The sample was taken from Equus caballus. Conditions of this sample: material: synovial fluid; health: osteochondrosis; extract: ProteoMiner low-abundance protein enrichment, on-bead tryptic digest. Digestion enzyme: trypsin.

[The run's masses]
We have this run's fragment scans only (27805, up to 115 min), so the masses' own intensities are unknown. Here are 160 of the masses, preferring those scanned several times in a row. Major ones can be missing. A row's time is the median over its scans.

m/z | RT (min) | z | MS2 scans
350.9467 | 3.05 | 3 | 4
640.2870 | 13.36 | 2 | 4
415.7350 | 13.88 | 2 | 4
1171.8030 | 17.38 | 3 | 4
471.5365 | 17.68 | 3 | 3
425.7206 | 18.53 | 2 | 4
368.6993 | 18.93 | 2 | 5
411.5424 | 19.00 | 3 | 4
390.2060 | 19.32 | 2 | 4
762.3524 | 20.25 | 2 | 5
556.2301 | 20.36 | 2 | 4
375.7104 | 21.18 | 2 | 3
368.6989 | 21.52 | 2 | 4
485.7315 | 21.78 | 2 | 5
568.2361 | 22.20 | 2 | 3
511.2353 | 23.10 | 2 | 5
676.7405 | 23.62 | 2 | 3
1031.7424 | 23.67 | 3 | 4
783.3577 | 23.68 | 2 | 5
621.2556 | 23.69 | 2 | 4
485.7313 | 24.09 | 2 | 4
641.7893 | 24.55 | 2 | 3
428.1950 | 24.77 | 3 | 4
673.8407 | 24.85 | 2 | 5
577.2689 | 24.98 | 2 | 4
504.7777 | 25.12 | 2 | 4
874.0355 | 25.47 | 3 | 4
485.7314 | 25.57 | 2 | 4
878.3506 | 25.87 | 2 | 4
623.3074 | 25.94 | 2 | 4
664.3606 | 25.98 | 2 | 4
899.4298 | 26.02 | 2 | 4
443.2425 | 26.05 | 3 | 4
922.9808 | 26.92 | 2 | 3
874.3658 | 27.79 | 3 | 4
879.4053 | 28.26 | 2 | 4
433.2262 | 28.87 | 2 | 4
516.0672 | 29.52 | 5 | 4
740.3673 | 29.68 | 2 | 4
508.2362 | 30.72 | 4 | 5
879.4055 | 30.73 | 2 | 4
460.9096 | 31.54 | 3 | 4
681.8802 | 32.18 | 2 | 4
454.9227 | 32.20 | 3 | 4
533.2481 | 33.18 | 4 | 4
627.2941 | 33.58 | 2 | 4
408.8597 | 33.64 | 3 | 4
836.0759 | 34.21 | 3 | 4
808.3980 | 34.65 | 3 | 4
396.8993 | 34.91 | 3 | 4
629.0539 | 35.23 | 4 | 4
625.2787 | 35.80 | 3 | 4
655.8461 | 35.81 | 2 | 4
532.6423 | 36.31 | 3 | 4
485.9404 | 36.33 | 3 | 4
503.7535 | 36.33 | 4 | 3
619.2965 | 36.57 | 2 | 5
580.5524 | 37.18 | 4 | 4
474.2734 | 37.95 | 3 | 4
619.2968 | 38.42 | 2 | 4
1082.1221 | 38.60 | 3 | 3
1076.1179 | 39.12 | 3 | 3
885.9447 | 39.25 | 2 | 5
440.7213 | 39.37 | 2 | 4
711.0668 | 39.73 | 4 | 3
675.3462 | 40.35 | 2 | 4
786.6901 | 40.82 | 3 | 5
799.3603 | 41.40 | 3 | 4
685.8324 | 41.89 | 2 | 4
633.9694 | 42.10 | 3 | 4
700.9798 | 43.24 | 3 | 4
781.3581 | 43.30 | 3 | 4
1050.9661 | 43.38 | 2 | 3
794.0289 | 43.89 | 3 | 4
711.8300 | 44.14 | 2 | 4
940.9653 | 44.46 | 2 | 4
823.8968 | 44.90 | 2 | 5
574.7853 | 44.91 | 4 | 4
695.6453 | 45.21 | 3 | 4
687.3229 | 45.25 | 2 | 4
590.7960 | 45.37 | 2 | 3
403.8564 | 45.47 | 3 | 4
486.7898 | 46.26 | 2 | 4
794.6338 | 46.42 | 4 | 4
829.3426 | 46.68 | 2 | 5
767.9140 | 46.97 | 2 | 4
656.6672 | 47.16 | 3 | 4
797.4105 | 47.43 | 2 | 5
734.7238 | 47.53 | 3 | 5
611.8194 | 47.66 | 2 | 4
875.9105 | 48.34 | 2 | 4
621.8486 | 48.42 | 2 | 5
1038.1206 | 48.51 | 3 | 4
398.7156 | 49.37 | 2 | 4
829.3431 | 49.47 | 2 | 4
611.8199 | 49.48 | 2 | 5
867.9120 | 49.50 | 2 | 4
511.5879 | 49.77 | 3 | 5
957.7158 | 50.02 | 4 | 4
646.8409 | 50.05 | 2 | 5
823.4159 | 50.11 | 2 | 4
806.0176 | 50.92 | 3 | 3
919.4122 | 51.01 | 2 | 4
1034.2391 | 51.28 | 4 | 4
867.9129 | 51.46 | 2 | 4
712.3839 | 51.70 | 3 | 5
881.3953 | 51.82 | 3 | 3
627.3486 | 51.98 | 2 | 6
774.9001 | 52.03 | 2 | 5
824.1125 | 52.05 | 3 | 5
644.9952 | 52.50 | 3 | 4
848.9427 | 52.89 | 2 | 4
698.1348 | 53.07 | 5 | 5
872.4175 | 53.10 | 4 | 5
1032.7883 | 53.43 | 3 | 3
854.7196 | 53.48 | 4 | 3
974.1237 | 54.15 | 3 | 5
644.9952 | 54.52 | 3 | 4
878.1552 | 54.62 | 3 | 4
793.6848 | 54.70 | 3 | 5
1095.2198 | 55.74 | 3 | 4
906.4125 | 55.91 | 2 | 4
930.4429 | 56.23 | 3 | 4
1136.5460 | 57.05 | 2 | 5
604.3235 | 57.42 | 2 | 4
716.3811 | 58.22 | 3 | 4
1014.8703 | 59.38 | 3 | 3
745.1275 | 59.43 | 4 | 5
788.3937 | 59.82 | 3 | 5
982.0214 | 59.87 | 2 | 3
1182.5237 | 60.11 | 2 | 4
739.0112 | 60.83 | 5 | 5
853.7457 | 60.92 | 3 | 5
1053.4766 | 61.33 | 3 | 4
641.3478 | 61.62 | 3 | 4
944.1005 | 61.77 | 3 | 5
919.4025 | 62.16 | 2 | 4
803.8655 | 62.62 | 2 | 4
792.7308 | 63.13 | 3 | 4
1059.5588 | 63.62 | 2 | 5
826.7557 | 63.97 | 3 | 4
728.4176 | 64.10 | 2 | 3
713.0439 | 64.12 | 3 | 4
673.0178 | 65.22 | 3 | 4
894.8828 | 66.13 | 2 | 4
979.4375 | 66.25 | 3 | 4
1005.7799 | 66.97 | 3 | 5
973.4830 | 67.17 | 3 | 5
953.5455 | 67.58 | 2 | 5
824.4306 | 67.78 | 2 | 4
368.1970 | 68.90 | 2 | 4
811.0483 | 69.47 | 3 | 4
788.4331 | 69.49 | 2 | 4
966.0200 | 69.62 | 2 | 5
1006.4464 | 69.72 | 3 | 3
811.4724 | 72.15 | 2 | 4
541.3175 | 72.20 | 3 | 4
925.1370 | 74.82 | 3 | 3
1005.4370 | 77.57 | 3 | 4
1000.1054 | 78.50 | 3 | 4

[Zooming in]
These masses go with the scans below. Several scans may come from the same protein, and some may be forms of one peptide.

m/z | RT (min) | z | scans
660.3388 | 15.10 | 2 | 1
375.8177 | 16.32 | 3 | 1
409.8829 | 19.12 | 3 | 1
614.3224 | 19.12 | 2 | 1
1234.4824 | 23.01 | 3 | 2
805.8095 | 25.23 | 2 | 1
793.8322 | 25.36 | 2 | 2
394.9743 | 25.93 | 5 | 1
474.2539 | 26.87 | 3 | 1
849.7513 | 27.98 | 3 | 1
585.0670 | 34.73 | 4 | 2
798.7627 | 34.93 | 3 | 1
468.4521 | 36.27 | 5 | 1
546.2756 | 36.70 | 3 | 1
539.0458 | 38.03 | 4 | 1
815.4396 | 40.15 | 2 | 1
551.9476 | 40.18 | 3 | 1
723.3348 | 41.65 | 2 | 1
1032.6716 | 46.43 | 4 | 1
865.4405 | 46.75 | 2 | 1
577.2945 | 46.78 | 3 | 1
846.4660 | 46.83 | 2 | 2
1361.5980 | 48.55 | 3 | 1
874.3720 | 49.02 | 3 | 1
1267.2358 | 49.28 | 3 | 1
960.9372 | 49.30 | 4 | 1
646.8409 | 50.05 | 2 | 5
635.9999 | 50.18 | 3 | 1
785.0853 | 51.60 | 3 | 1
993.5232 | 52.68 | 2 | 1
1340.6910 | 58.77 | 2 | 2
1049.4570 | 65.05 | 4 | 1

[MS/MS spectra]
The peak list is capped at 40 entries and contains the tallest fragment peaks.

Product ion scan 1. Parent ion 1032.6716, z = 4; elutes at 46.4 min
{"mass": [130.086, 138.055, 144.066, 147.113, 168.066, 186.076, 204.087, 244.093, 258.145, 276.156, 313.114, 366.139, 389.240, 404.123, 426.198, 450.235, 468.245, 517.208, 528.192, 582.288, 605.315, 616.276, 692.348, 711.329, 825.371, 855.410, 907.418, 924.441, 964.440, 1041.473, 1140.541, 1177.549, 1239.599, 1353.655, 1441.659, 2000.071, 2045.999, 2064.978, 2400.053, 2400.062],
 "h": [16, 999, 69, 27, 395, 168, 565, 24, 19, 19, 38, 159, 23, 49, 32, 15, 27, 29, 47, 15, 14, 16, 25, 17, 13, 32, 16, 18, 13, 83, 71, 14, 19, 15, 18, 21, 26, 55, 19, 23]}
Ion assignments: no ion series assigned
Interpretation: unknown

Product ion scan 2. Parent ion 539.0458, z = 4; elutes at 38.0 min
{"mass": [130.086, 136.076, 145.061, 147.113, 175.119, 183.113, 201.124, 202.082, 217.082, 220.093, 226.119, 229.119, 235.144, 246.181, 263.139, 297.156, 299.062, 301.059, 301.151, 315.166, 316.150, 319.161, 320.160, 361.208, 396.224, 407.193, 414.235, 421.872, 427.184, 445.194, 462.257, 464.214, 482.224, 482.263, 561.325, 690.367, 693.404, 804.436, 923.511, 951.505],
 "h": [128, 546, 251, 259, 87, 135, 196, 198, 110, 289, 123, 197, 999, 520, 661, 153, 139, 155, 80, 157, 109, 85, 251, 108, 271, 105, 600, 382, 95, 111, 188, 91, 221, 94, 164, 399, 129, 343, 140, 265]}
Ion assignments: y1 +K (147.113) | y2 +V (246.181) | y3 +D (361.208) | y4 +T (462.257) | y5 +V (561.325) | y6 +E (690.367) | b3 +ADK (315.166) | b4 +V (414.235) | y1-17 (130.086) | b3-18 (297.156) | b4-18 (396.224) | VTD internal (316.150) | EVTD internal (445.194)
Interpretation: ADKVPPPRDLQFVEVTDVK [90%]
Protein: Fibronectin (FN1, Q28377)

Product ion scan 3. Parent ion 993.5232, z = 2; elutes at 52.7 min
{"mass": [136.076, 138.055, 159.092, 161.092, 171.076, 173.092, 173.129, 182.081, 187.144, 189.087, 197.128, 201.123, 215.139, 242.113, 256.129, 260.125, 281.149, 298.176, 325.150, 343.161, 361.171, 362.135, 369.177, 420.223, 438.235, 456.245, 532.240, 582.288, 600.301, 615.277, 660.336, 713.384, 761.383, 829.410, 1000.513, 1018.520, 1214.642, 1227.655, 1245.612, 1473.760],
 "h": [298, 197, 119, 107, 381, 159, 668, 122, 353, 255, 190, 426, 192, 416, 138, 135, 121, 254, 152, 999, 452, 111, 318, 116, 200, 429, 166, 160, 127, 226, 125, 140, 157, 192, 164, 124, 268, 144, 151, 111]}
Ion assignments: y1 +Y (182.081) | y2 +V (281.149) | y13^2 (713.384) | b2 +ST (189.087) | b3 +A (260.125) | b4 +T (361.171) | b13 (1227.655) | b2-18 (171.076) | b3-18 (242.113) | b4-18 (343.161) | b5-18 (456.245) | b7-18 (600.301) | b15-18 (1473.760) | a2 (161.092) | TA internal (173.092) | IS-28 internal (173.129) | TI-28 internal (187.144) | TI-18 internal (197.128) | IS internal (201.123) | TI internal (215.139) | PGVD internal (369.177) | PGVDY internal (532.240) | imm(Y) (136.076)
Interpretation: STATISGLKPGVDYTITVY [90%]
Protein: Fibronectin (FN1, Q28377)

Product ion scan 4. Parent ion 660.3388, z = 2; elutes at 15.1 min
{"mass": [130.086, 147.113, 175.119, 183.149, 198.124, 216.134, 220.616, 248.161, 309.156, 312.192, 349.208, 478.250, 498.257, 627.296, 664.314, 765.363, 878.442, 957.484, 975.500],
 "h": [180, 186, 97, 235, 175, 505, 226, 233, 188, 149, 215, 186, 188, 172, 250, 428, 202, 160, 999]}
Ion assignments: y1 +K (147.113) | y2 +T (248.161) | y3 +T (349.208) | y4 +Q[+0.9840] (478.250) | y6 +GE (664.314) | y7 +T (765.363) | y8 +L (878.442) | y9 +P (975.500) | y1-17 (130.086) | y9-18 (957.484) | SK-18 internal (198.124) | SK internal (216.134) | PLT internal (312.192) | PLTGE internal (498.257) | PLTGEQ[+0.9840] internal (627.296)
Interpretation: ESKPLTGEQ[+0.9840]TTK [98%]
Protein: Fibronectin (FN1, Q28377)

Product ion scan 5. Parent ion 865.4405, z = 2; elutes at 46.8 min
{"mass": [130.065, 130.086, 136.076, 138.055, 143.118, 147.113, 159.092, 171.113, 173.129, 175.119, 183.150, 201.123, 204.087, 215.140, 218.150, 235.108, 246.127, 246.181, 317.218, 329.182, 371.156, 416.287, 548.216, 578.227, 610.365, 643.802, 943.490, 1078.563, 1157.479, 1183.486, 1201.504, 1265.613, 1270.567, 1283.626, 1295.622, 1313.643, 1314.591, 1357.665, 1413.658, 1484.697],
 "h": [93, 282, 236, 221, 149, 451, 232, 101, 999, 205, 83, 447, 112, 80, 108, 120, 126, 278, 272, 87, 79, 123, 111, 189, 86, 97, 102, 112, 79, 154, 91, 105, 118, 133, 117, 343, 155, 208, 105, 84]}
Ion assignments: y1 +K (147.113) | y2 +V (246.181) | y3 +A (317.218) | y4 +V (416.287) | b2 +SL (201.123) | b3 +Q (329.182) | b11 (1201.504) | b12 +L (1314.591) | b13 +V (1413.658) | b14 +A (1484.697) | y1-17 (130.086) | b11-18 (1183.486) | a2 (173.129) | VA-28 internal (143.118) | VA internal (171.113) | TL internal (215.140) | imm(Y) (136.076)
Interpretation: SLQPGSEYTVTLVAVK + a calcium ion in place of two protons (+37.947 Da) (site open) [40%]
Protein: Fibronectin (FN1, Q28377), if the peptide is right

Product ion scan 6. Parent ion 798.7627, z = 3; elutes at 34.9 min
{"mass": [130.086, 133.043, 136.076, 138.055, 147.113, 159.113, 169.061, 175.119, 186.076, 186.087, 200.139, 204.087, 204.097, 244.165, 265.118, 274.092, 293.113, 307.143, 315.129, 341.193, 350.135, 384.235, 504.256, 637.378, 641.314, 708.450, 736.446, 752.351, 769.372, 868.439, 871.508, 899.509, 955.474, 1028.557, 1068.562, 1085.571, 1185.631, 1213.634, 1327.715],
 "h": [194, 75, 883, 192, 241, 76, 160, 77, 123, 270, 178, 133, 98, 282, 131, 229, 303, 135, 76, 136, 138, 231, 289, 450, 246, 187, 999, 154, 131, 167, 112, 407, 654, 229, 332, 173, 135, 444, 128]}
Ion assignments: y1 +K (147.113) | y3 +GH (341.193) | y4 +Y (504.256) | y5 +H (641.314) | y6 +Q (769.372) | y7 +V (868.439) | y8 +S (955.474) | y9 +I (1068.562) | b3 +[+57.0215]-GLR (384.235) | b6 +PGV (637.378) | b7 +V (736.446) | b8 +Y (899.509) | b9 +E (1028.557) | b10 +G (1085.571) | b11 +Q (1213.634) | y1-17 (130.086) | y6-17 (752.351) | a2 (200.139) | a7 (708.450) | a11 (1185.631) | GQ internal (186.087) | YE-28 internal (265.118) | YE internal (293.113) | EGQ internal (315.129) | YEG internal (350.135) | imm(Y) (136.076)
Interpretation: [+57.0215]-GLRPGVVYEGQLISVQHYGHK [70%]
Protein: Fibronectin (FN1, Q28377), if the peptide is right

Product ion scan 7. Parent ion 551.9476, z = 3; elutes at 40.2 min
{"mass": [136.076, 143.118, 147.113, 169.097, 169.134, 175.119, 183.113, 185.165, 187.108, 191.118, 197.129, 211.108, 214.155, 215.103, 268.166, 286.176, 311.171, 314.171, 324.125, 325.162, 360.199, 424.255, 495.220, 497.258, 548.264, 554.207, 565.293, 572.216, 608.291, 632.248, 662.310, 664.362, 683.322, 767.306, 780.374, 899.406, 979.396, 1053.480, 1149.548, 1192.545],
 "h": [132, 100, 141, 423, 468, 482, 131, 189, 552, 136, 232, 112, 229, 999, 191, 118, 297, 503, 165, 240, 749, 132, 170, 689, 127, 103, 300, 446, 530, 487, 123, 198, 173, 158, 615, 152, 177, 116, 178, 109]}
Ion assignments: no ion series assigned
Interpretation: unidentified

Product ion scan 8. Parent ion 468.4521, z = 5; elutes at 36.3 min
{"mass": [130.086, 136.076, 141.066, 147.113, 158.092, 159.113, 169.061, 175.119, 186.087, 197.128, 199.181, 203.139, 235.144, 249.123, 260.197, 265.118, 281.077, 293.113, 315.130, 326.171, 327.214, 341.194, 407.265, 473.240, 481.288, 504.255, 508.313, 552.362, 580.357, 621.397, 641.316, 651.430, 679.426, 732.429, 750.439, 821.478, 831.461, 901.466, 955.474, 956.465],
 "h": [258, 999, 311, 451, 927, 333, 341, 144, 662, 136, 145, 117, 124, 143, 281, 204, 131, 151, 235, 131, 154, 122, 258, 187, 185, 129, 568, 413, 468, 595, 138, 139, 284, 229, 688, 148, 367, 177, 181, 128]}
Ion assignments: y1 +K (147.113) | y3 +GH (341.194) | y4 +Y (504.255) | y5 +H (641.316) | y8 +SVQ (955.474) | b3 +GLR (327.214) | b5 +PG (481.288) | b6 +V (580.357) | b7 +V (679.426) | y1-17 (130.086) | a6 (552.362) | a7 (651.430) | imm(Y) (136.076)
Interpretation: GLRPGVVYEGQ[+0.9840]LISVQHYGHK [50%]; GLRPGVVYEGQLISVQ[+0.9840]HYGHK [25%]; GLRPGVVYEGQLISVQHYGHK at M+1 [5%]
Protein: Fibronectin (FN1, Q28377)

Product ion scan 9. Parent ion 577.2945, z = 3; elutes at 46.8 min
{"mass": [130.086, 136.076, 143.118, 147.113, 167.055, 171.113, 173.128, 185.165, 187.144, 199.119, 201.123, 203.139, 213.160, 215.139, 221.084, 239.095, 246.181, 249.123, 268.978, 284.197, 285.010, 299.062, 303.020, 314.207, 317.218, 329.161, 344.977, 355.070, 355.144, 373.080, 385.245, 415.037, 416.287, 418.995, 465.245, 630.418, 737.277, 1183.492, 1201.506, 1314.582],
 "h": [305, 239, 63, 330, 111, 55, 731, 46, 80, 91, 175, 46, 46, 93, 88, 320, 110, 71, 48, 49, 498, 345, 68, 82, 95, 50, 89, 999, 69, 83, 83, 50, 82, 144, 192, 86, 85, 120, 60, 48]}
Ion assignments: y1 +K (147.113) | y2 +V (246.181) | y3 +A (317.218) | y4 +V (416.287) | y6 +TL (630.418) | b2 +SL (201.123) | b7 (737.277) | b11 (1201.506) | b12 +L (1314.582) | y1-17 (130.086) | b5-18 (465.245) | b11-18 (1183.492) | a2 (173.128) | VA-28 internal (143.118) | VA internal (171.113) | LV-28 internal (185.165) | TL-28 internal (187.144) | LV internal (213.160) | TL internal (215.139) | LVA internal (284.197) | VTL internal (314.207) | TLVA internal (385.245) | imm(Y) (136.076)
Interpretation: SLQPGSEYTVTLVAVK and a calcium ion in place of two protons (+37.947 Da), position not fixed by the fragments [90%]
Protein: Fibronectin (FN1, Q28377)

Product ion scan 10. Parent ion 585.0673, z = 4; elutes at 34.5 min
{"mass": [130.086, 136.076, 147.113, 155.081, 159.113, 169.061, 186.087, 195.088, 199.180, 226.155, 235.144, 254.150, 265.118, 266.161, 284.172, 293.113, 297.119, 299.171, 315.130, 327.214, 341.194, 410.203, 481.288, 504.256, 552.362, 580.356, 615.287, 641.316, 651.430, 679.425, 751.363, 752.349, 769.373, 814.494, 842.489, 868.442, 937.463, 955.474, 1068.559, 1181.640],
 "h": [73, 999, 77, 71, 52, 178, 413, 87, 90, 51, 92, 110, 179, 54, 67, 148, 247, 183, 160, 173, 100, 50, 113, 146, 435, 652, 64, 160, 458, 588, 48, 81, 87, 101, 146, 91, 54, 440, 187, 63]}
Ion assignments: y1 +K (147.113) | y2 +H (284.172) | y3 +G (341.194) | y4 +Y (504.256) | y5 +H (641.316) | y6 +Q (769.373) | y7 +V (868.442) | y8 +S (955.474) | y9 +I (1068.559) | y10 +L (1181.640) | b3 +GLR (327.214) | b5 +PG (481.288) | b6 +V (580.356) | b7 +V (679.425) | b8 +Y (842.489) | y1-17 (130.086) | y2-18 (266.161) | y6-17 (752.349) | y8-18 (937.463) | a6 (552.362) | a7 (651.430) | a8 (814.494) | PG internal (155.081) | GQ internal (186.087) | GH internal (195.088) | PGV internal (254.150) | YE-28 internal (265.118) | YE internal (293.113) | EGQ-18 internal (297.119) | GQL internal (299.171) | EGQ internal (315.130) | imm(Y) (136.076)
Interpretation: GLRPGVVYEGQLISVQHYGHK [99%]
Protein: Fibronectin (FN1, Q28377)

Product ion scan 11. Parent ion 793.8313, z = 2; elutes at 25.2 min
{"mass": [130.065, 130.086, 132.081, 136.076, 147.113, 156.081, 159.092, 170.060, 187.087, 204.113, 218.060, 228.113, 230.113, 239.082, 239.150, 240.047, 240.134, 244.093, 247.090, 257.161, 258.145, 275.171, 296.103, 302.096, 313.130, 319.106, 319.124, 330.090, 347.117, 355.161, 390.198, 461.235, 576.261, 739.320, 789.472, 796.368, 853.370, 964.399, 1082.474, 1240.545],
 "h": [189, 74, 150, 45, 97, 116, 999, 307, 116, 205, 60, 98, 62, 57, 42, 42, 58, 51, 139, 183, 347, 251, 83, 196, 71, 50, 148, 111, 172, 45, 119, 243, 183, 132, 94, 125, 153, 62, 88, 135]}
Ion assignments: y1 +K (147.113) | y2 +Q (275.171) | y3 +D (390.198) | y4 +A (461.235) | y5 +D (576.261) | y6 +Y (739.320) | y7 +N (853.370) | y9 +TQ (1082.474) | y11 +GT (1240.545) | b2 +WC[+57.0215] (347.117) | y1-17 (130.086) | y2-18 (257.161) | y2-17 (258.145) | y8-17 (964.399) | a2 (319.124) | C[+57.0215]G internal (218.060) | TQ internal (230.113) | DQ internal (244.093) | DAD internal (302.096) | C[+57.0215]GT internal (319.106) | imm(Y) (136.076) | imm(W) (159.092)
Interpretation: WC[+57.0215]GTTQNYDADQK [99%]
Protein: Fibronectin (FN1, Q28377)

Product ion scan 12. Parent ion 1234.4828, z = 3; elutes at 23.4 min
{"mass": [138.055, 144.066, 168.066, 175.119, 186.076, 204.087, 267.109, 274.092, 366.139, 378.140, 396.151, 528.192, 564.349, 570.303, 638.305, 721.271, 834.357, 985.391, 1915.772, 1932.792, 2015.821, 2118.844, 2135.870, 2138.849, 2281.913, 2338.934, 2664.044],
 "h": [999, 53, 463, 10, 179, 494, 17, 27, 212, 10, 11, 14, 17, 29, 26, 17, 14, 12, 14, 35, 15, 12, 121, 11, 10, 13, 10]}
Ion assignments: y1 +R (175.119) | y8 (985.391) | b2 +HE (267.109) | b3 +E (396.151) | b6 +GHM (721.271) | b7 +L (834.357) | b3-18 (378.140) | HexNAc fragment oxonium (138.055) | HexNAc fragment oxonium (144.066) | HexNAc-2H2O oxonium (168.066) | HexNAc-H2O oxonium (186.076) | HexNAc oxonium (204.087) | HexHexNAc oxonium (366.139) | Hex2HexNAc oxonium (528.192) | Y0 (1932.792) | Y1 (2135.870) | Y1+Fuc (2281.913) | Y2 (2338.934)
Interpretation: HEEGHMLN[+1768.6395]C[+57.0215]TC[+57.0215]FGQGR [90%]
Protein: Fibronectin (FN1, Q28377)

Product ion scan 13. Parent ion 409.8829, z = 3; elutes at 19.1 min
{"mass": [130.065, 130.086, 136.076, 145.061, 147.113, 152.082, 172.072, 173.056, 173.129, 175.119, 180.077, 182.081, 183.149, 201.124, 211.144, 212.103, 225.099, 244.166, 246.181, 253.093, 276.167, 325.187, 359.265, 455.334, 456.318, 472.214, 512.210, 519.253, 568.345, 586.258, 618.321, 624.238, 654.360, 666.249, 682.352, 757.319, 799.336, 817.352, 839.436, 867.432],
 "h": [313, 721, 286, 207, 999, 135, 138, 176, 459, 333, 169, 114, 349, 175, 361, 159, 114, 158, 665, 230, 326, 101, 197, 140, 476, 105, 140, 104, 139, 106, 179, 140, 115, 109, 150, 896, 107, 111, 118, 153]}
Ion assignments: y1 +K (147.113) | y2 +V (246.181) | y3 +I (359.265) | y4 +P (456.318) | b2 +DG (173.056) | b5 +QER (586.258) | y1-17 (130.086) | a2 (145.061) | ERDA internal (472.214)
Interpretation: DGQERDAPIVK [99%]
Protein: Fibronectin (FN1, Q28377)

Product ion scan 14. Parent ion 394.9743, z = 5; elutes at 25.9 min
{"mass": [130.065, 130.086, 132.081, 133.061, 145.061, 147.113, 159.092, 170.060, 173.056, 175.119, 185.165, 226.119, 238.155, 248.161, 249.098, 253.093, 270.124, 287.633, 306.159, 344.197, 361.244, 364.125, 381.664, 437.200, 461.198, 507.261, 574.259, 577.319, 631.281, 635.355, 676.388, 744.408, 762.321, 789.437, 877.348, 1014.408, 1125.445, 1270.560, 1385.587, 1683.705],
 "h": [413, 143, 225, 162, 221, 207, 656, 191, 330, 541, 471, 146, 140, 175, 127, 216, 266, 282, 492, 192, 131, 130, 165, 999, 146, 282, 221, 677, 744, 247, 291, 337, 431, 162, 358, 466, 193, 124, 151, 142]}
Ion assignments: y1 +R (175.119) | y2 +M (306.159) | y3 +M (437.200) | y4 +H (574.259) | y4^2 (287.633) | y5 +G (631.281) | y6 +M (762.321) | y6^2 (381.664) | y7 +D (877.348) | y8 +H (1014.408) | y10 +KQ (1270.560) | y11 +D (1385.587) | y9-17 (1125.445) | GD-28 internal (145.061) | GD internal (173.056) | HD internal (253.093) | imm(W) (159.092)
Interpretation: VGDQWDKQHDMGHMMR [99%]
Protein: Fibronectin (FN1, Q28377)

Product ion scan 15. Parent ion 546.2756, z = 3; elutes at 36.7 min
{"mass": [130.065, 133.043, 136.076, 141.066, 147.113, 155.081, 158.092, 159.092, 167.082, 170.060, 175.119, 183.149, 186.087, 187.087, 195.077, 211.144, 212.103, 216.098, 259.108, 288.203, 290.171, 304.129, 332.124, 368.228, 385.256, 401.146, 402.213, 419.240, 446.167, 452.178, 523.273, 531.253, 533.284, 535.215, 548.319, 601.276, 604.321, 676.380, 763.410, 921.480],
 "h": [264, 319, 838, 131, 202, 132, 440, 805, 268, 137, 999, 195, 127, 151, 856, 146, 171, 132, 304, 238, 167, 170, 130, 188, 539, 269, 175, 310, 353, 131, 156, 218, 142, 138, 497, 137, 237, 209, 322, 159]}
Ion assignments: y1 +R (175.119) | y2 +L (288.203) | y3 +P (385.256) | y4 +Y (548.319) | y5 +Q (676.380) | y6 +S (763.410) | y8 +SA (921.480) | b1 +[+57.0215]-Q (186.087) | y3-17 (368.228) | b2-17 (332.124) | b3-17 (446.167) | b5-18 (601.276) | a1 (158.092) | GP internal (155.081) | PL-28 internal (183.149) | PL internal (211.144) | SQ internal (216.098) | imm(Y) (136.076)
Interpretation: [+57.0215]-QYNVGPSASQYPLR [80%]
Protein: Fibronectin (FN1, Q28377), if the peptide is right

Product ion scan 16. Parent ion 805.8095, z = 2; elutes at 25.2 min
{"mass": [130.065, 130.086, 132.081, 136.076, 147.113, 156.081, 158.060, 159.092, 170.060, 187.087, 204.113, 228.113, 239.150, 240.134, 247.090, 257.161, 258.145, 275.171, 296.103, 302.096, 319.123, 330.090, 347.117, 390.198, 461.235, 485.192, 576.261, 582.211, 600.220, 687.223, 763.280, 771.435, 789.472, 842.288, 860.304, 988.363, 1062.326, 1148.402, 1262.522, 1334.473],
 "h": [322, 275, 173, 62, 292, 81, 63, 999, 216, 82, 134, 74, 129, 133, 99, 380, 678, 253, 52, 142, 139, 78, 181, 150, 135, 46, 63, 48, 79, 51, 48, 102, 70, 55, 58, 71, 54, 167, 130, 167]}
Against scan 11, the neutral mass is about 23.96 Da heavier. The peaks in common include that scan's b2, y1, y2, y3 and y4. Moved by the same mass: scan 11's y5 to 600.220, y6 to 763.280.
Ion assignments: y1 +K (147.113) | y2 +Q (275.171) | y3 +D (390.198) | y4 +A (461.235) | y5 +D[+23.9581] (600.220) | y6 +Y (763.280) | b2 +WC[+57.0215] (347.117) | y1-17 (130.086) | y2-18 (257.161) | y2-17 (258.145) | y5-18 (582.211) | y7-17 (860.304) | y8-17 (988.363) | a2 (319.123) | imm(Y) (136.076) | imm(W) (159.092)
Interpretation: WC[+57.0215]GTTQNYDADQK with an aluminium ion in place of three protons (+23.958 Da) (unlocalised) [90%]
Protein: Fibronectin (FN1, Q28377)

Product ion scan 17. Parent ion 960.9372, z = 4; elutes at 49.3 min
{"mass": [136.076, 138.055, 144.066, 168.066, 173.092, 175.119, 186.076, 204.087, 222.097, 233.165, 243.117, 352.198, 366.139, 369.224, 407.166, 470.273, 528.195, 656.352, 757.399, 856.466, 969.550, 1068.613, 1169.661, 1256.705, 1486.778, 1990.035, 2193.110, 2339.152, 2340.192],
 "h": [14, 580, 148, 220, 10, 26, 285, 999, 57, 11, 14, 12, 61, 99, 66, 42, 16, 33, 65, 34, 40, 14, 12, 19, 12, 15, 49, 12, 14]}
Ion assignments: y1 +R (175.119) | y3 +PP (369.224) | y4 +T (470.273) | y5 +W (656.352) | y6 +T (757.399) | y7 +V (856.466) | y8 +I (969.550) | y9 +V (1068.613) | y10 +T (1169.661) | y11 +S (1256.705) | y13 +TE (1486.778) | y3-17 (352.198) | a2 (233.165) | HexNAc fragment oxonium (138.055) | HexNAc fragment oxonium (144.066) | HexNAc-2H2O oxonium (168.066) | HexNAc-H2O oxonium (186.076) | HexNAc oxonium (204.087) | HexHexNAc oxonium (366.139) | Hex2HexNAc oxonium (528.195) | Y0 (1990.035) | Y1 (2193.110) | Y1+Fuc (2339.152)
Interpretation: FIN[+1850.6926]ETESTVIVTWTPPR [90%]
Protein: Fibronectin (FN1, Q28377)

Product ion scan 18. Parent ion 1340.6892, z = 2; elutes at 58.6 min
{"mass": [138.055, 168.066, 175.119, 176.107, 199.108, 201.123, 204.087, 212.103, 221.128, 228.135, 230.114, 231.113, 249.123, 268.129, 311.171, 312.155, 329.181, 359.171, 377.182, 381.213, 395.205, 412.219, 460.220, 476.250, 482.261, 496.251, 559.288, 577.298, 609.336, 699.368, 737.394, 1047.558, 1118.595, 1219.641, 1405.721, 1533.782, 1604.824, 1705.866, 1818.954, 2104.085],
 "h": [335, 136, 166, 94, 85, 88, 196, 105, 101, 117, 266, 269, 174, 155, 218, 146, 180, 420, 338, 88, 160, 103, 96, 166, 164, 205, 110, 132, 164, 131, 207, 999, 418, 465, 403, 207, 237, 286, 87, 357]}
Ion assignments: y1 +R (175.119) | y3 +GY (395.205) | y4 +T (496.251) | y5 +L (609.336) | y6 +Q (737.394) | y9 +PNV (1047.558) | y10 +A (1118.595) | y11 +T (1219.641) | y12 +W (1405.721) | y13 +Q (1533.782) | y14 +A (1604.824) | y15 +T (1705.866) | y16 +L (1818.954) | y19 +PTS (2104.085) | b2 +FT (249.123) | b3 +Q (377.182) | b4 +V (476.250) | b5 +T (577.298) | b2-18 (231.113) | b3-18 (359.171) | b5-18 (559.288) | a2 (221.128) | TP internal (199.108) | VT internal (201.123) | PN internal (212.103) | QV internal (228.135) | TQ internal (230.114) | PNV internal (311.171) | TQV internal (329.181)
Interpretation: FTQVTPTSLTAQWTAPNVQLTGYR [99%]
Protein: Fibronectin (FN1, Q28377)

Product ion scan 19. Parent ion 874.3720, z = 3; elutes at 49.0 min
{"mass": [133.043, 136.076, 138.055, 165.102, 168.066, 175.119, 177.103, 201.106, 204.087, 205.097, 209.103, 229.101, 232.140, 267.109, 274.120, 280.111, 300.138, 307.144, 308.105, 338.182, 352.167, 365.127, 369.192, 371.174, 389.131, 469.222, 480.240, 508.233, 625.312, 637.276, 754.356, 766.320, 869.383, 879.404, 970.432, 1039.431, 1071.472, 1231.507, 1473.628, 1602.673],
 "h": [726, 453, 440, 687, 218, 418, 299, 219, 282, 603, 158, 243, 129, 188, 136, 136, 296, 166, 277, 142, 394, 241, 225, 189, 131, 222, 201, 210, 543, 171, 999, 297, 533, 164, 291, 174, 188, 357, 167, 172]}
Ion assignments: y1 +R (175.119) | y2 +Y (338.182) | y3 +M (469.222) | y5 +GV (625.312) | y6 +E (754.356) | y7 +N[+0.9840] (869.383) | y8 +T (970.432) | y9 +T (1071.472) | y10 +C[+57.0215] (1231.507) | y12 +EI (1473.628) | y13 +E (1602.673) | b2 +FG (205.097) | b3 +F (352.167) | a2 (177.103) | PM-28 internal (201.106) | AH internal (209.103) | PM internal (229.101) | HE internal (267.109) | IC[+57.0215] internal (274.120) | FC[+57.0215]-28 internal (280.111) | PMA internal (300.138) | FC[+57.0215] internal (308.105) | GFC[+57.0215] internal (365.127) | PMAA internal (371.174) | C[+57.0215]PM internal (389.131) | PMAAH internal (508.233) | PMAAHE internal (637.276) | imm(C(cam)) (133.043) | imm(Y) (136.076)
Interpretation: FGFC[+57.0215]PMAAHEEIC[+57.0215]TTN[+0.9840]EGVMYR [99%]
Protein: Fibronectin (FN1, Q28377)

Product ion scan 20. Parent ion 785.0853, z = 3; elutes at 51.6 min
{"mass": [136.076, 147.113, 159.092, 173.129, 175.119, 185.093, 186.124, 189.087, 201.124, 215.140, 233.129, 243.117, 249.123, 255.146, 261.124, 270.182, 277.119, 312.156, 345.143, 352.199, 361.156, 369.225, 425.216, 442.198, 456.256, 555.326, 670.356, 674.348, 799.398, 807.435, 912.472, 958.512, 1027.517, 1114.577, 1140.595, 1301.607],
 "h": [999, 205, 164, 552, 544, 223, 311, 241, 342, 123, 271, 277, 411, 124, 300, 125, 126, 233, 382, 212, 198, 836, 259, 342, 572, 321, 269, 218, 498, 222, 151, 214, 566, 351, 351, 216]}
Ion assignments: y1 +R (175.119) | y3 +PP (369.225) | y4 +S (456.256) | y5 +V (555.326) | y6 +N[+0.9840] (670.356) | y7 +E (799.398) | y8 +L (912.472) | y10 +TT (1114.577) | b6 (674.348) | b10 (1027.517) | b11 +I (1140.595) | y2-17 (255.146) | y3-17 (352.199) | b3-18 (312.156) | a2 (189.087) | VT-28 internal (173.129) | SP internal (185.093) | VT internal (201.124) | TL internal (215.140) | GIV internal (270.182)
Interpretation: DTLTSRPAQGIVTTLEN[+0.9840]VSPPR [99%]
Protein: Fibronectin (FN1, Q28377)

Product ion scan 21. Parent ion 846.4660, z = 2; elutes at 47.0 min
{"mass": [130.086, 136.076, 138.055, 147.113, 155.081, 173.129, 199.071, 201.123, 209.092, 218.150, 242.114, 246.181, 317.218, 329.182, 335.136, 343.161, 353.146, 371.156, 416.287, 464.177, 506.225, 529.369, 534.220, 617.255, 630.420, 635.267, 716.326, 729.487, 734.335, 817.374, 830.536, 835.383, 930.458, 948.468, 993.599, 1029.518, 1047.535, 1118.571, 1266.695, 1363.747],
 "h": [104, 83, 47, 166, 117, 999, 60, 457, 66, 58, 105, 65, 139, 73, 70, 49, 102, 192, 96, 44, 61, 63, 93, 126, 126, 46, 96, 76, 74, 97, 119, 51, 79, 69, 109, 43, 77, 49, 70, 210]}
Relative to scan 9, the neutral mass is about 37.94 Da lighter. The peaks in common include scan 9's b2, y1, y2, y3, y4 and y6.
Ion assignments: y1 +K (147.113) | y2 +V (246.181) | y3 +A (317.218) | y4 +V (416.287) | y5 +L (529.369) | y6 +T (630.420) | y7 +V (729.487) | y8 +T (830.536) | y9 +Y (993.599) | y12 +GSE (1266.695) | y13 +P (1363.747) | b2 +SL (201.123) | b3 +Q (329.182) | y1-17 (130.086) | a2 (173.129) | PG internal (155.081) | PGS internal (242.114) | PGSE internal (371.156) | PGSEY internal (534.220) | PGSEYT internal (635.267) | imm(Y) (136.076)
Interpretation: SLQPGSEYTVTLVAVK [99%]
Protein: Fibronectin (FN1, Q28377)

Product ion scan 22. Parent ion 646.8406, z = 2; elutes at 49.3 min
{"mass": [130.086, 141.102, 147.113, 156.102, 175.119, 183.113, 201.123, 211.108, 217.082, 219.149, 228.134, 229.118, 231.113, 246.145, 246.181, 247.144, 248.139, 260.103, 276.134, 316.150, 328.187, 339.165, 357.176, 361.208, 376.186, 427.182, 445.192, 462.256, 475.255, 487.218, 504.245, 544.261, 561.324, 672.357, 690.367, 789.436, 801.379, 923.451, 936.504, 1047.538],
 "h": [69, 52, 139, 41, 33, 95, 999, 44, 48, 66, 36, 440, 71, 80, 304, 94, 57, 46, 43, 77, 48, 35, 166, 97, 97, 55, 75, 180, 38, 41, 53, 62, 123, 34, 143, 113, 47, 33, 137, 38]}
Relative to scan 2, the neutral mass is about 860.49 Da lighter. Recurring here: that scan's y1, y2, y3, y4, y5 and y6.
Ion assignments: y1 +K (147.113) | y2 +V (246.181) | y3 +D (361.208) | y4 +T (462.256) | y5 +V (561.324) | y6 +E (690.367) | y7 +V (789.436) | y8 +F (936.504) | b2 +DL (229.118) | b3 +Q (357.176) | b4 +F (504.245) | y1-17 (130.086) | y6-18 (672.357) | y9-17 (1047.538) | b2-18 (211.108) | b3-18 (339.165) | b4-17 (487.218) | a2 (201.123) | TD internal (217.082) | FV-28 internal (219.149) | FV internal (247.144) | QF-28 internal (248.139) | QF internal (276.134) | VTD internal (316.150) | VEV internal (328.187) | FVE internal (376.186) | EVTD internal (445.192) | FVEV internal (475.255)
Interpretation: DLQFVEVTDVK [99%]
Protein: Fibronectin (FN1, Q28377)

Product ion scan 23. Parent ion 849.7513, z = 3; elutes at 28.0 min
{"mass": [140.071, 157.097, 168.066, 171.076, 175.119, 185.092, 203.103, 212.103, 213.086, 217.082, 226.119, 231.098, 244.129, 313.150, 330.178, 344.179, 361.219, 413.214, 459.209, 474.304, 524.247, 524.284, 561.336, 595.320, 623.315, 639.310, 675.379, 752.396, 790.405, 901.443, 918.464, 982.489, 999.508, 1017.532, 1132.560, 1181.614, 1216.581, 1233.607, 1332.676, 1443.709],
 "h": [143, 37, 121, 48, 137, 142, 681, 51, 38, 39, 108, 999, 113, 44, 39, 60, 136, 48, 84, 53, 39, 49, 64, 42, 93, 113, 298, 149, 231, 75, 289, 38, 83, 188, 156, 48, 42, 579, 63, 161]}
Ion assignments: no ion series assigned
Interpretation: none found

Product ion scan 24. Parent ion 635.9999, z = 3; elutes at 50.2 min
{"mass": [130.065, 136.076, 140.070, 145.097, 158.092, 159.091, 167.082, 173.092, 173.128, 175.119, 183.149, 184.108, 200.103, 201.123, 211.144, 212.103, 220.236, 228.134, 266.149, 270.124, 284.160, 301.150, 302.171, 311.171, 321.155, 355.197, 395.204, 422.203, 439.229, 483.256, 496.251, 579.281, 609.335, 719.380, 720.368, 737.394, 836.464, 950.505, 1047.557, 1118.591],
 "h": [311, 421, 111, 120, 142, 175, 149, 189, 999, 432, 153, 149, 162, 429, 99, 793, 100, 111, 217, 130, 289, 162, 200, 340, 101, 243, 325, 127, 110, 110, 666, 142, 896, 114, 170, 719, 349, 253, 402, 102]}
Relative to scan 18, the neutral mass is about 774.39 Da lighter. Shared peaks include that scan's y1, y3, y4, y5, y6, y9 and y10.
Ion assignments: y1 +R (175.119) | y3 +GY (395.204) | y4 +T (496.251) | y5 +L (609.335) | y6 +Q (737.394) | y7 +V (836.464) | y8 +N (950.505) | y9 +P (1047.557) | y10 +A (1118.591) | b2 +SL (201.123) | b3 +T (302.171) | y1-17 (158.092) | y2-17 (321.155) | y6-18 (719.380) | y6-17 (720.368) | b3-18 (284.160) | b4-18 (355.197) | b5-18 (483.256) | a2 (173.128) | TA-28 internal (145.097) | TA internal (173.092) | PN-28 internal (184.108) | AQ internal (200.103) | PN internal (212.103) | VQ internal (228.134) | TAQ internal (301.150) | PNV internal (311.171) | PNVQ internal (439.229) | imm(Y) (136.076) | imm(W) (159.091)
Interpretation: SLTAQWTAPNVQLTGYR [99%]
Protein: Fibronectin (FN1, Q28377)

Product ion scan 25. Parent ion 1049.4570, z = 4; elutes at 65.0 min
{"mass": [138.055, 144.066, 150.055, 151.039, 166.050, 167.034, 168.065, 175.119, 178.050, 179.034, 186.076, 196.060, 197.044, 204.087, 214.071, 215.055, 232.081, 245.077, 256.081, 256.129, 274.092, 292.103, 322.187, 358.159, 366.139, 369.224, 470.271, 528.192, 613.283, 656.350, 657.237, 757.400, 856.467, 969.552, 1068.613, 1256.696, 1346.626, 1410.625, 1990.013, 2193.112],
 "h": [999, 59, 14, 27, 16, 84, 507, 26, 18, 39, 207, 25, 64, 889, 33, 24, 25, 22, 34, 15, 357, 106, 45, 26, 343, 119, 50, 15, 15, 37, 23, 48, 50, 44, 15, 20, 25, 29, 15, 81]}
Ion assignments: y1 +R (175.119) | y3 +PP (369.224) | y4 +T (470.271) | y5 +W (656.350) | y6 +T (757.400) | y7 +V (856.467) | y8 +I (969.552) | y9 +V (1068.613) | y11 +ST (1256.696) | HexNAc fragment oxonium (138.055) | HexNAc fragment oxonium (144.066) | HexNAc-2H2O oxonium (168.065) | HexNAc-H2O oxonium (186.076) | HexNAc oxonium (204.087) | NeuAc-H2O oxonium (274.092) | NeuAc oxonium (292.103) | HexHexNAc oxonium (366.139) | Hex2HexNAc oxonium (528.192) | HexHexNAcNeuAc oxonium (657.237) | Y0 (1990.013) | Y1 (2193.112)
Interpretation: FIN[+2204.7724]ETESTVIVTWTPPR [90%]
Protein: Fibronectin (FN1, Q28377)

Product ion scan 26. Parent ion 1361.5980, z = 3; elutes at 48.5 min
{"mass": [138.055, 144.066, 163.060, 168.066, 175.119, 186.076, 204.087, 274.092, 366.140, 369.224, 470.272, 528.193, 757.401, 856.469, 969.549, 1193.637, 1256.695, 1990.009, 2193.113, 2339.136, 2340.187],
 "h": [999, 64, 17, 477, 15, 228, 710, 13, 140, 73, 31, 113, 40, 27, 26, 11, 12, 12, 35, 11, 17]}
Ion assignments: y1 +R (175.119) | y3 +PP (369.224) | y4 +T (470.272) | y6 +TW (757.401) | y7 +V (856.469) | y8 +I (969.549) | y11 +STV (1256.695) | HexNAc fragment oxonium (138.055) | HexNAc fragment oxonium (144.066) | HexNAc-2H2O oxonium (168.066) | HexNAc-H2O oxonium (186.076) | HexNAc oxonium (204.087) | HexHexNAc oxonium (366.140) | Hex2HexNAc oxonium (528.193) | Y0 (1990.009) | Y1 (2193.113)
Interpretation: FIN[+2092.7452]ETESTVIVTWTPPR [90%]
Protein: Fibronectin (FN1, Q28377)

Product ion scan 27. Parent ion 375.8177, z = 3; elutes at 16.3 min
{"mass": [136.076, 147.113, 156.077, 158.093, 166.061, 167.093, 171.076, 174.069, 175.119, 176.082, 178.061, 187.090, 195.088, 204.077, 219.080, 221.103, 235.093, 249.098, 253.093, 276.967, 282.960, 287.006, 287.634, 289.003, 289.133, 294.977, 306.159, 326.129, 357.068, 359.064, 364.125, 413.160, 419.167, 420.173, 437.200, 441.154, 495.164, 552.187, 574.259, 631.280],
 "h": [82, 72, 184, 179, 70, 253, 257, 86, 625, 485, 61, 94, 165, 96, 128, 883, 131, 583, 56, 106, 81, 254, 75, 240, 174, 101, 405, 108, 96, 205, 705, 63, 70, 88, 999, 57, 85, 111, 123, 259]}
Relative to scan 14, the neutral mass is about 845.40 Da lighter. Shared peaks include that scan's y1, y2, y3, y4, y4^2 and y5.
Ion assignments: y1 +R (175.119) | y2 +M (306.159) | y3 +M (437.200) | y4 +H (574.259) | y4^2 (287.634) | y5 +G (631.280) | b2 +[-17.0265]-QH (249.098) | b3 +D (364.125) | b4 +M (495.164) | b5 +G (552.187) | y1-17 (158.093) | y2-17 (289.133) | y3-17 (420.173) | a2 (221.103) | GH-28 internal (167.093) | GH internal (195.088) | HD internal (253.093) | MGH internal (326.129) | HDMG internal (441.154)
Interpretation: [-17.0265]-QHDMGHMMR [99%]
Protein: Fibronectin (FN1, Q28377)

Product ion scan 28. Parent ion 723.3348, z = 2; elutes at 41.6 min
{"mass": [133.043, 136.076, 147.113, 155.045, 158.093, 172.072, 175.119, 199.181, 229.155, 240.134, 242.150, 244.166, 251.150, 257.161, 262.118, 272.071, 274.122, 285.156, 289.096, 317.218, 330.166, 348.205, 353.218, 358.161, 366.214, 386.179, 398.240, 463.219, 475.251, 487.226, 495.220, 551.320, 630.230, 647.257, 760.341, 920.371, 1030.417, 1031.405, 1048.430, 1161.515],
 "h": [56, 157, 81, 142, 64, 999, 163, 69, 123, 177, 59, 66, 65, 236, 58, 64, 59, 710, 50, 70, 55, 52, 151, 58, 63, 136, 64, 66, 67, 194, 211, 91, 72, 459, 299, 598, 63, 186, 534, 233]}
Ion assignments: y1 +R (175.119) | y4 +GN[-17.0265]G (386.179) | y5 +T (487.226) | y6 +C[+57.0215] (647.257) | y7 +I (760.341) | y8 +C[+57.0215] (920.371) | y9 +Q (1048.430) | y10 +L (1161.515) | b2 +GN (172.072) | b3 +L (285.156) | b4 +L (398.240) | y1-17 (158.093) | y6-17 (630.230) | y9-18 (1030.417) | y9-17 (1031.405) | b2-17 (155.045) | a3 (257.161) | LQ internal (242.150) | C[+57.0215]I internal (274.122) | QC[+57.0215] internal (289.096) | imm(C(cam)) (133.043)
Interpretation: GNLLQC[+57.0215]IC[+57.0215]TGN[-17.0265]GR [70%]
Protein: Fibronectin (FN1, Q28377), if the peptide is right

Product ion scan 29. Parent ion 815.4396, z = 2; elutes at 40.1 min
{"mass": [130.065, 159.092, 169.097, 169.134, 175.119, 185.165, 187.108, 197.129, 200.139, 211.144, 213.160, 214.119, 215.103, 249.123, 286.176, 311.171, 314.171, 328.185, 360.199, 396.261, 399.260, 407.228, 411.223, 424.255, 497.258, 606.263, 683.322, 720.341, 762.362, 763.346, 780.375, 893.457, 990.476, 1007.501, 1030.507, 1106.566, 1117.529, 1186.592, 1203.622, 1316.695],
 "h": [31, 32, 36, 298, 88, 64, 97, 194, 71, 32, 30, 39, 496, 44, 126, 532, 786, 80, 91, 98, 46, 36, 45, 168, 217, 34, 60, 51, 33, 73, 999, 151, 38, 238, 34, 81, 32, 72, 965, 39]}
Ion assignments: y1 +R (175.119) | y3 +GQ (360.199) | y4 +H (497.258) | y6 +GE (683.322) | y7 +P (780.375) | y8 +L (893.457) | y9 +N (1007.501) | y10 +V (1106.566) | y11 +P (1203.622) | y12 +L (1316.695) | b2 +VD (215.103) | b3 +V (314.171) | y7-18 (762.362) | y7-17 (763.346) | y9-17 (990.476) | y11-17 (1186.592) | a2 (187.108) | a3 (286.176) | PV-28 internal (169.134) | VL-28 internal (185.165) | PV internal (197.129) | LP internal (211.144) | VL internal (213.160) | VN internal (214.119) | PVN internal (311.171) | DVL internal (328.185) | LPVN internal (424.255) | PGEHGQ internal (606.263)
Interpretation: VDVLPVNLPGEHGQR [99%]
Protein: Fibronectin (FN1, Q28377)

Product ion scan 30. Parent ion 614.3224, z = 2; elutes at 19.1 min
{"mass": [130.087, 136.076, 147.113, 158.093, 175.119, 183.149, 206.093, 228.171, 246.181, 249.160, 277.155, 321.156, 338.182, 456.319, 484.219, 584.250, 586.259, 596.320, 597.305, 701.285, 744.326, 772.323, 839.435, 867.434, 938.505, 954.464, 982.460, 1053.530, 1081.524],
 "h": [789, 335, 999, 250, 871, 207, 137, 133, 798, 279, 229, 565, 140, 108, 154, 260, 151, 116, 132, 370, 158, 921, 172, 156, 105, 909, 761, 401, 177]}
The same neutral mass as scan 13, in a different charge state and at about the same time. Recurring here: scan 13's b5, y1, y2 and y4.
Ion assignments: y1 +K (147.113) | y2 +V (246.181) | y4 +PI (456.319) | b5 (586.259) | b6 +D (701.285) | b7 +A (772.323) | b9 +PI (982.460) | b10 +V (1081.524) | y1-17 (130.087) | y2-18 (228.171) | a7 (744.326) | a9 (954.464) | a10 (1053.530)
Interpretation: DGQERDAPIVK [99%]
Protein: Fibronectin (FN1, Q28377)

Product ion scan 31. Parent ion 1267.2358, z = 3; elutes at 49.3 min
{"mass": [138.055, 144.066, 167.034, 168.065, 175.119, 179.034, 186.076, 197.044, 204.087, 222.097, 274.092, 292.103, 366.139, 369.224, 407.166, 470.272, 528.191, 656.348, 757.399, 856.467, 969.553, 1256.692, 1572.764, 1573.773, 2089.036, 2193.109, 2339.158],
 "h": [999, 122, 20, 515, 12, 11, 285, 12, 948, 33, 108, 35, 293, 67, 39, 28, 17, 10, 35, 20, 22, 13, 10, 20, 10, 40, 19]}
Ion assignments: y1 +R (175.119) | y3 +PP (369.224) | y4 +T (470.272) | y5 +W (656.348) | y6 +T (757.399) | y7 +V (856.467) | y8 +I (969.553) | y11 +STV (1256.692) | HexNAc fragment oxonium (138.055) | HexNAc fragment oxonium (144.066) | HexNAc-2H2O oxonium (168.065) | HexNAc-H2O oxonium (186.076) | HexNAc oxonium (204.087) | HexHexNAc oxonium (366.139) | Hex2HexNAc oxonium (528.191) | Y1 (2193.109) | Y1+Fuc (2339.158)
Interpretation: FINETESTVIVTWTPPR, glycosylated (about 1810 Da of glycan, composition uncertain) [90%]
Protein: Fibronectin (FN1, Q28377)

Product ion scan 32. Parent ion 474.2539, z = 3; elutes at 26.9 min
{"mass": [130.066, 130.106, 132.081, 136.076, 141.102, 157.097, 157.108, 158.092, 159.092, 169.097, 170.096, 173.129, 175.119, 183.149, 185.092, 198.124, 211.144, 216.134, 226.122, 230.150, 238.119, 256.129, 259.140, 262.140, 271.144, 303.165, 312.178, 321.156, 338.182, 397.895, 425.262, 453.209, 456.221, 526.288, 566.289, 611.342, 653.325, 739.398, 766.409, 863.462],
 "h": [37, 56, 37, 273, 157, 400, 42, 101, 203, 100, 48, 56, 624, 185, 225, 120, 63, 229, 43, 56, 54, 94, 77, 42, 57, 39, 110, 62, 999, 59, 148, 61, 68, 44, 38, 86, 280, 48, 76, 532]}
Ion assignments: y1 +R (175.119) | y2 +Y (338.182) | y3 +D (453.209) | y4 +I (566.289) | y5 +S (653.325) | y6 +I (766.409) | y7 +P (863.462) | b2 +SP (185.092) | b3 +A (256.129) | y1-18 (157.108) | y1-17 (158.092) | y2-17 (321.156) | b3-18 (238.119) | a2 (157.097) | PA-28 internal (141.102) | PA internal (169.097) | PI-28 internal (183.149) | SK-18 internal (198.124) | PI internal (211.144) | SK internal (216.134) | SSK internal (303.165) | PISID internal (526.288) | imm(Y) (136.076)
Interpretation: SPASSKPISIDYR [99%]
Protein: Fibronectin (FN1, Q28377)

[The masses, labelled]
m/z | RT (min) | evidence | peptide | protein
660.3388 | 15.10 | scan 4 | ESKPLTGEQ[+0.9840]TTK | FN1
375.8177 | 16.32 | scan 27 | [-17.0265]-QHDMGHMMR | FN1
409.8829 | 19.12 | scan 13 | DGQERDAPIVK | FN1
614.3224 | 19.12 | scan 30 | DGQERDAPIVK | FN1
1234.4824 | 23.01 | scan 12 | HEEGHMLN[+1768.6395]C[+57.0215]TC[+57.0215]FGQGR | FN1
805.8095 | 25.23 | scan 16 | WC[+57.0215]GTTQNYDADQK + an aluminium ion in place of three protons (+23.958 Da) (site open) | FN1
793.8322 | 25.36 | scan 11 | WC[+57.0215]GTTQNYDADQK | FN1
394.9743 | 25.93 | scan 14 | VGDQWDKQHDMGHMMR | FN1
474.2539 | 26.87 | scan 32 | SPASSKPISIDYR | FN1
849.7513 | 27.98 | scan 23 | unknown | -
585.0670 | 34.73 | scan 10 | GLRPGVVYEGQLISVQHYGHK | FN1
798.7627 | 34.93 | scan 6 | [+57.0215]-GLRPGVVYEGQLISVQHYGHK (uncertain) | FN1, if the peptide is right
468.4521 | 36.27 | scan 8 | GLRPGVVYEGQ[+0.9840]LISVQHYGHK (modification uncertain) | FN1
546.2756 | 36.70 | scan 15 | [+57.0215]-QYNVGPSASQYPLR (uncertain) | FN1, if the peptide is right
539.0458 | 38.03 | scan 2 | ADKVPPPRDLQFVEVTDVK | FN1
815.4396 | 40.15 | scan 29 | VDVLPVNLPGEHGQR | FN1
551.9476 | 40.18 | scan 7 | unknown | -
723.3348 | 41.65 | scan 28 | GNLLQC[+57.0215]IC[+57.0215]TGN[-17.0265]GR (uncertain) | FN1, if the peptide is right
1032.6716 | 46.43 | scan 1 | unknown | -
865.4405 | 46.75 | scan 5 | SLQPGSEYTVTLVAVK with a calcium ion in place of two protons (+37.947 Da) (unlocalised) (only a guess) | FN1, if the peptide is right
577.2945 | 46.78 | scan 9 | SLQPGSEYTVTLVAVK with a calcium ion in place of two protons (+37.947 Da) (unlocalised) | FN1
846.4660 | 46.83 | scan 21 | SLQPGSEYTVTLVAVK | FN1
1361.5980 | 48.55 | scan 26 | FIN[+2092.7452]ETESTVIVTWTPPR | FN1
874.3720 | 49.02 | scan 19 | FGFC[+57.0215]PMAAHEEIC[+57.0215]TTN[+0.9840]EGVMYR | FN1
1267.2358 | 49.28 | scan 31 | FINETESTVIVTWTPPR plus an N-glycan near 1810 Da; its composition is open | FN1
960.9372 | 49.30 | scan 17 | FIN[+1850.6926]ETESTVIVTWTPPR | FN1
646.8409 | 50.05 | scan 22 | DLQFVEVTDVK | FN1
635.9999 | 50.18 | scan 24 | SLTAQWTAPNVQLTGYR | FN1
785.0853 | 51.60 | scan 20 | DTLTSRPAQGIVTTLEN[+0.9840]VSPPR | FN1
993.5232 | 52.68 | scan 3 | STATISGLKPGVDYTITVY | FN1
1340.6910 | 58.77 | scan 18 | FTQVTPTSLTAQWTAPNVQLTGYR | FN1
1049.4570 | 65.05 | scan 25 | FIN[+2204.7724]ETESTVIVTWTPPR | FN1

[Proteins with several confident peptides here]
- Scans 2, 3, 4, 8, 9, 10, 11, 12, 13, 14, 16, 17, 18, 19, 20, 21, 22, 24, 25, 26, 27, 29, 30, 31 and 32: 18 peptides of Fibronectin (FN1, Q28377). These scans cover residues 445-495, 535-550, 670-690, 904-922, 939-953, 985-996, 1005-1021, 1055-1070, 1158-1168, 1592-1610, 1618-1630, 1821-1844 and 1888-1909 of its 2477 residues. Scans 5, 6, 15 and 28 may belong here too.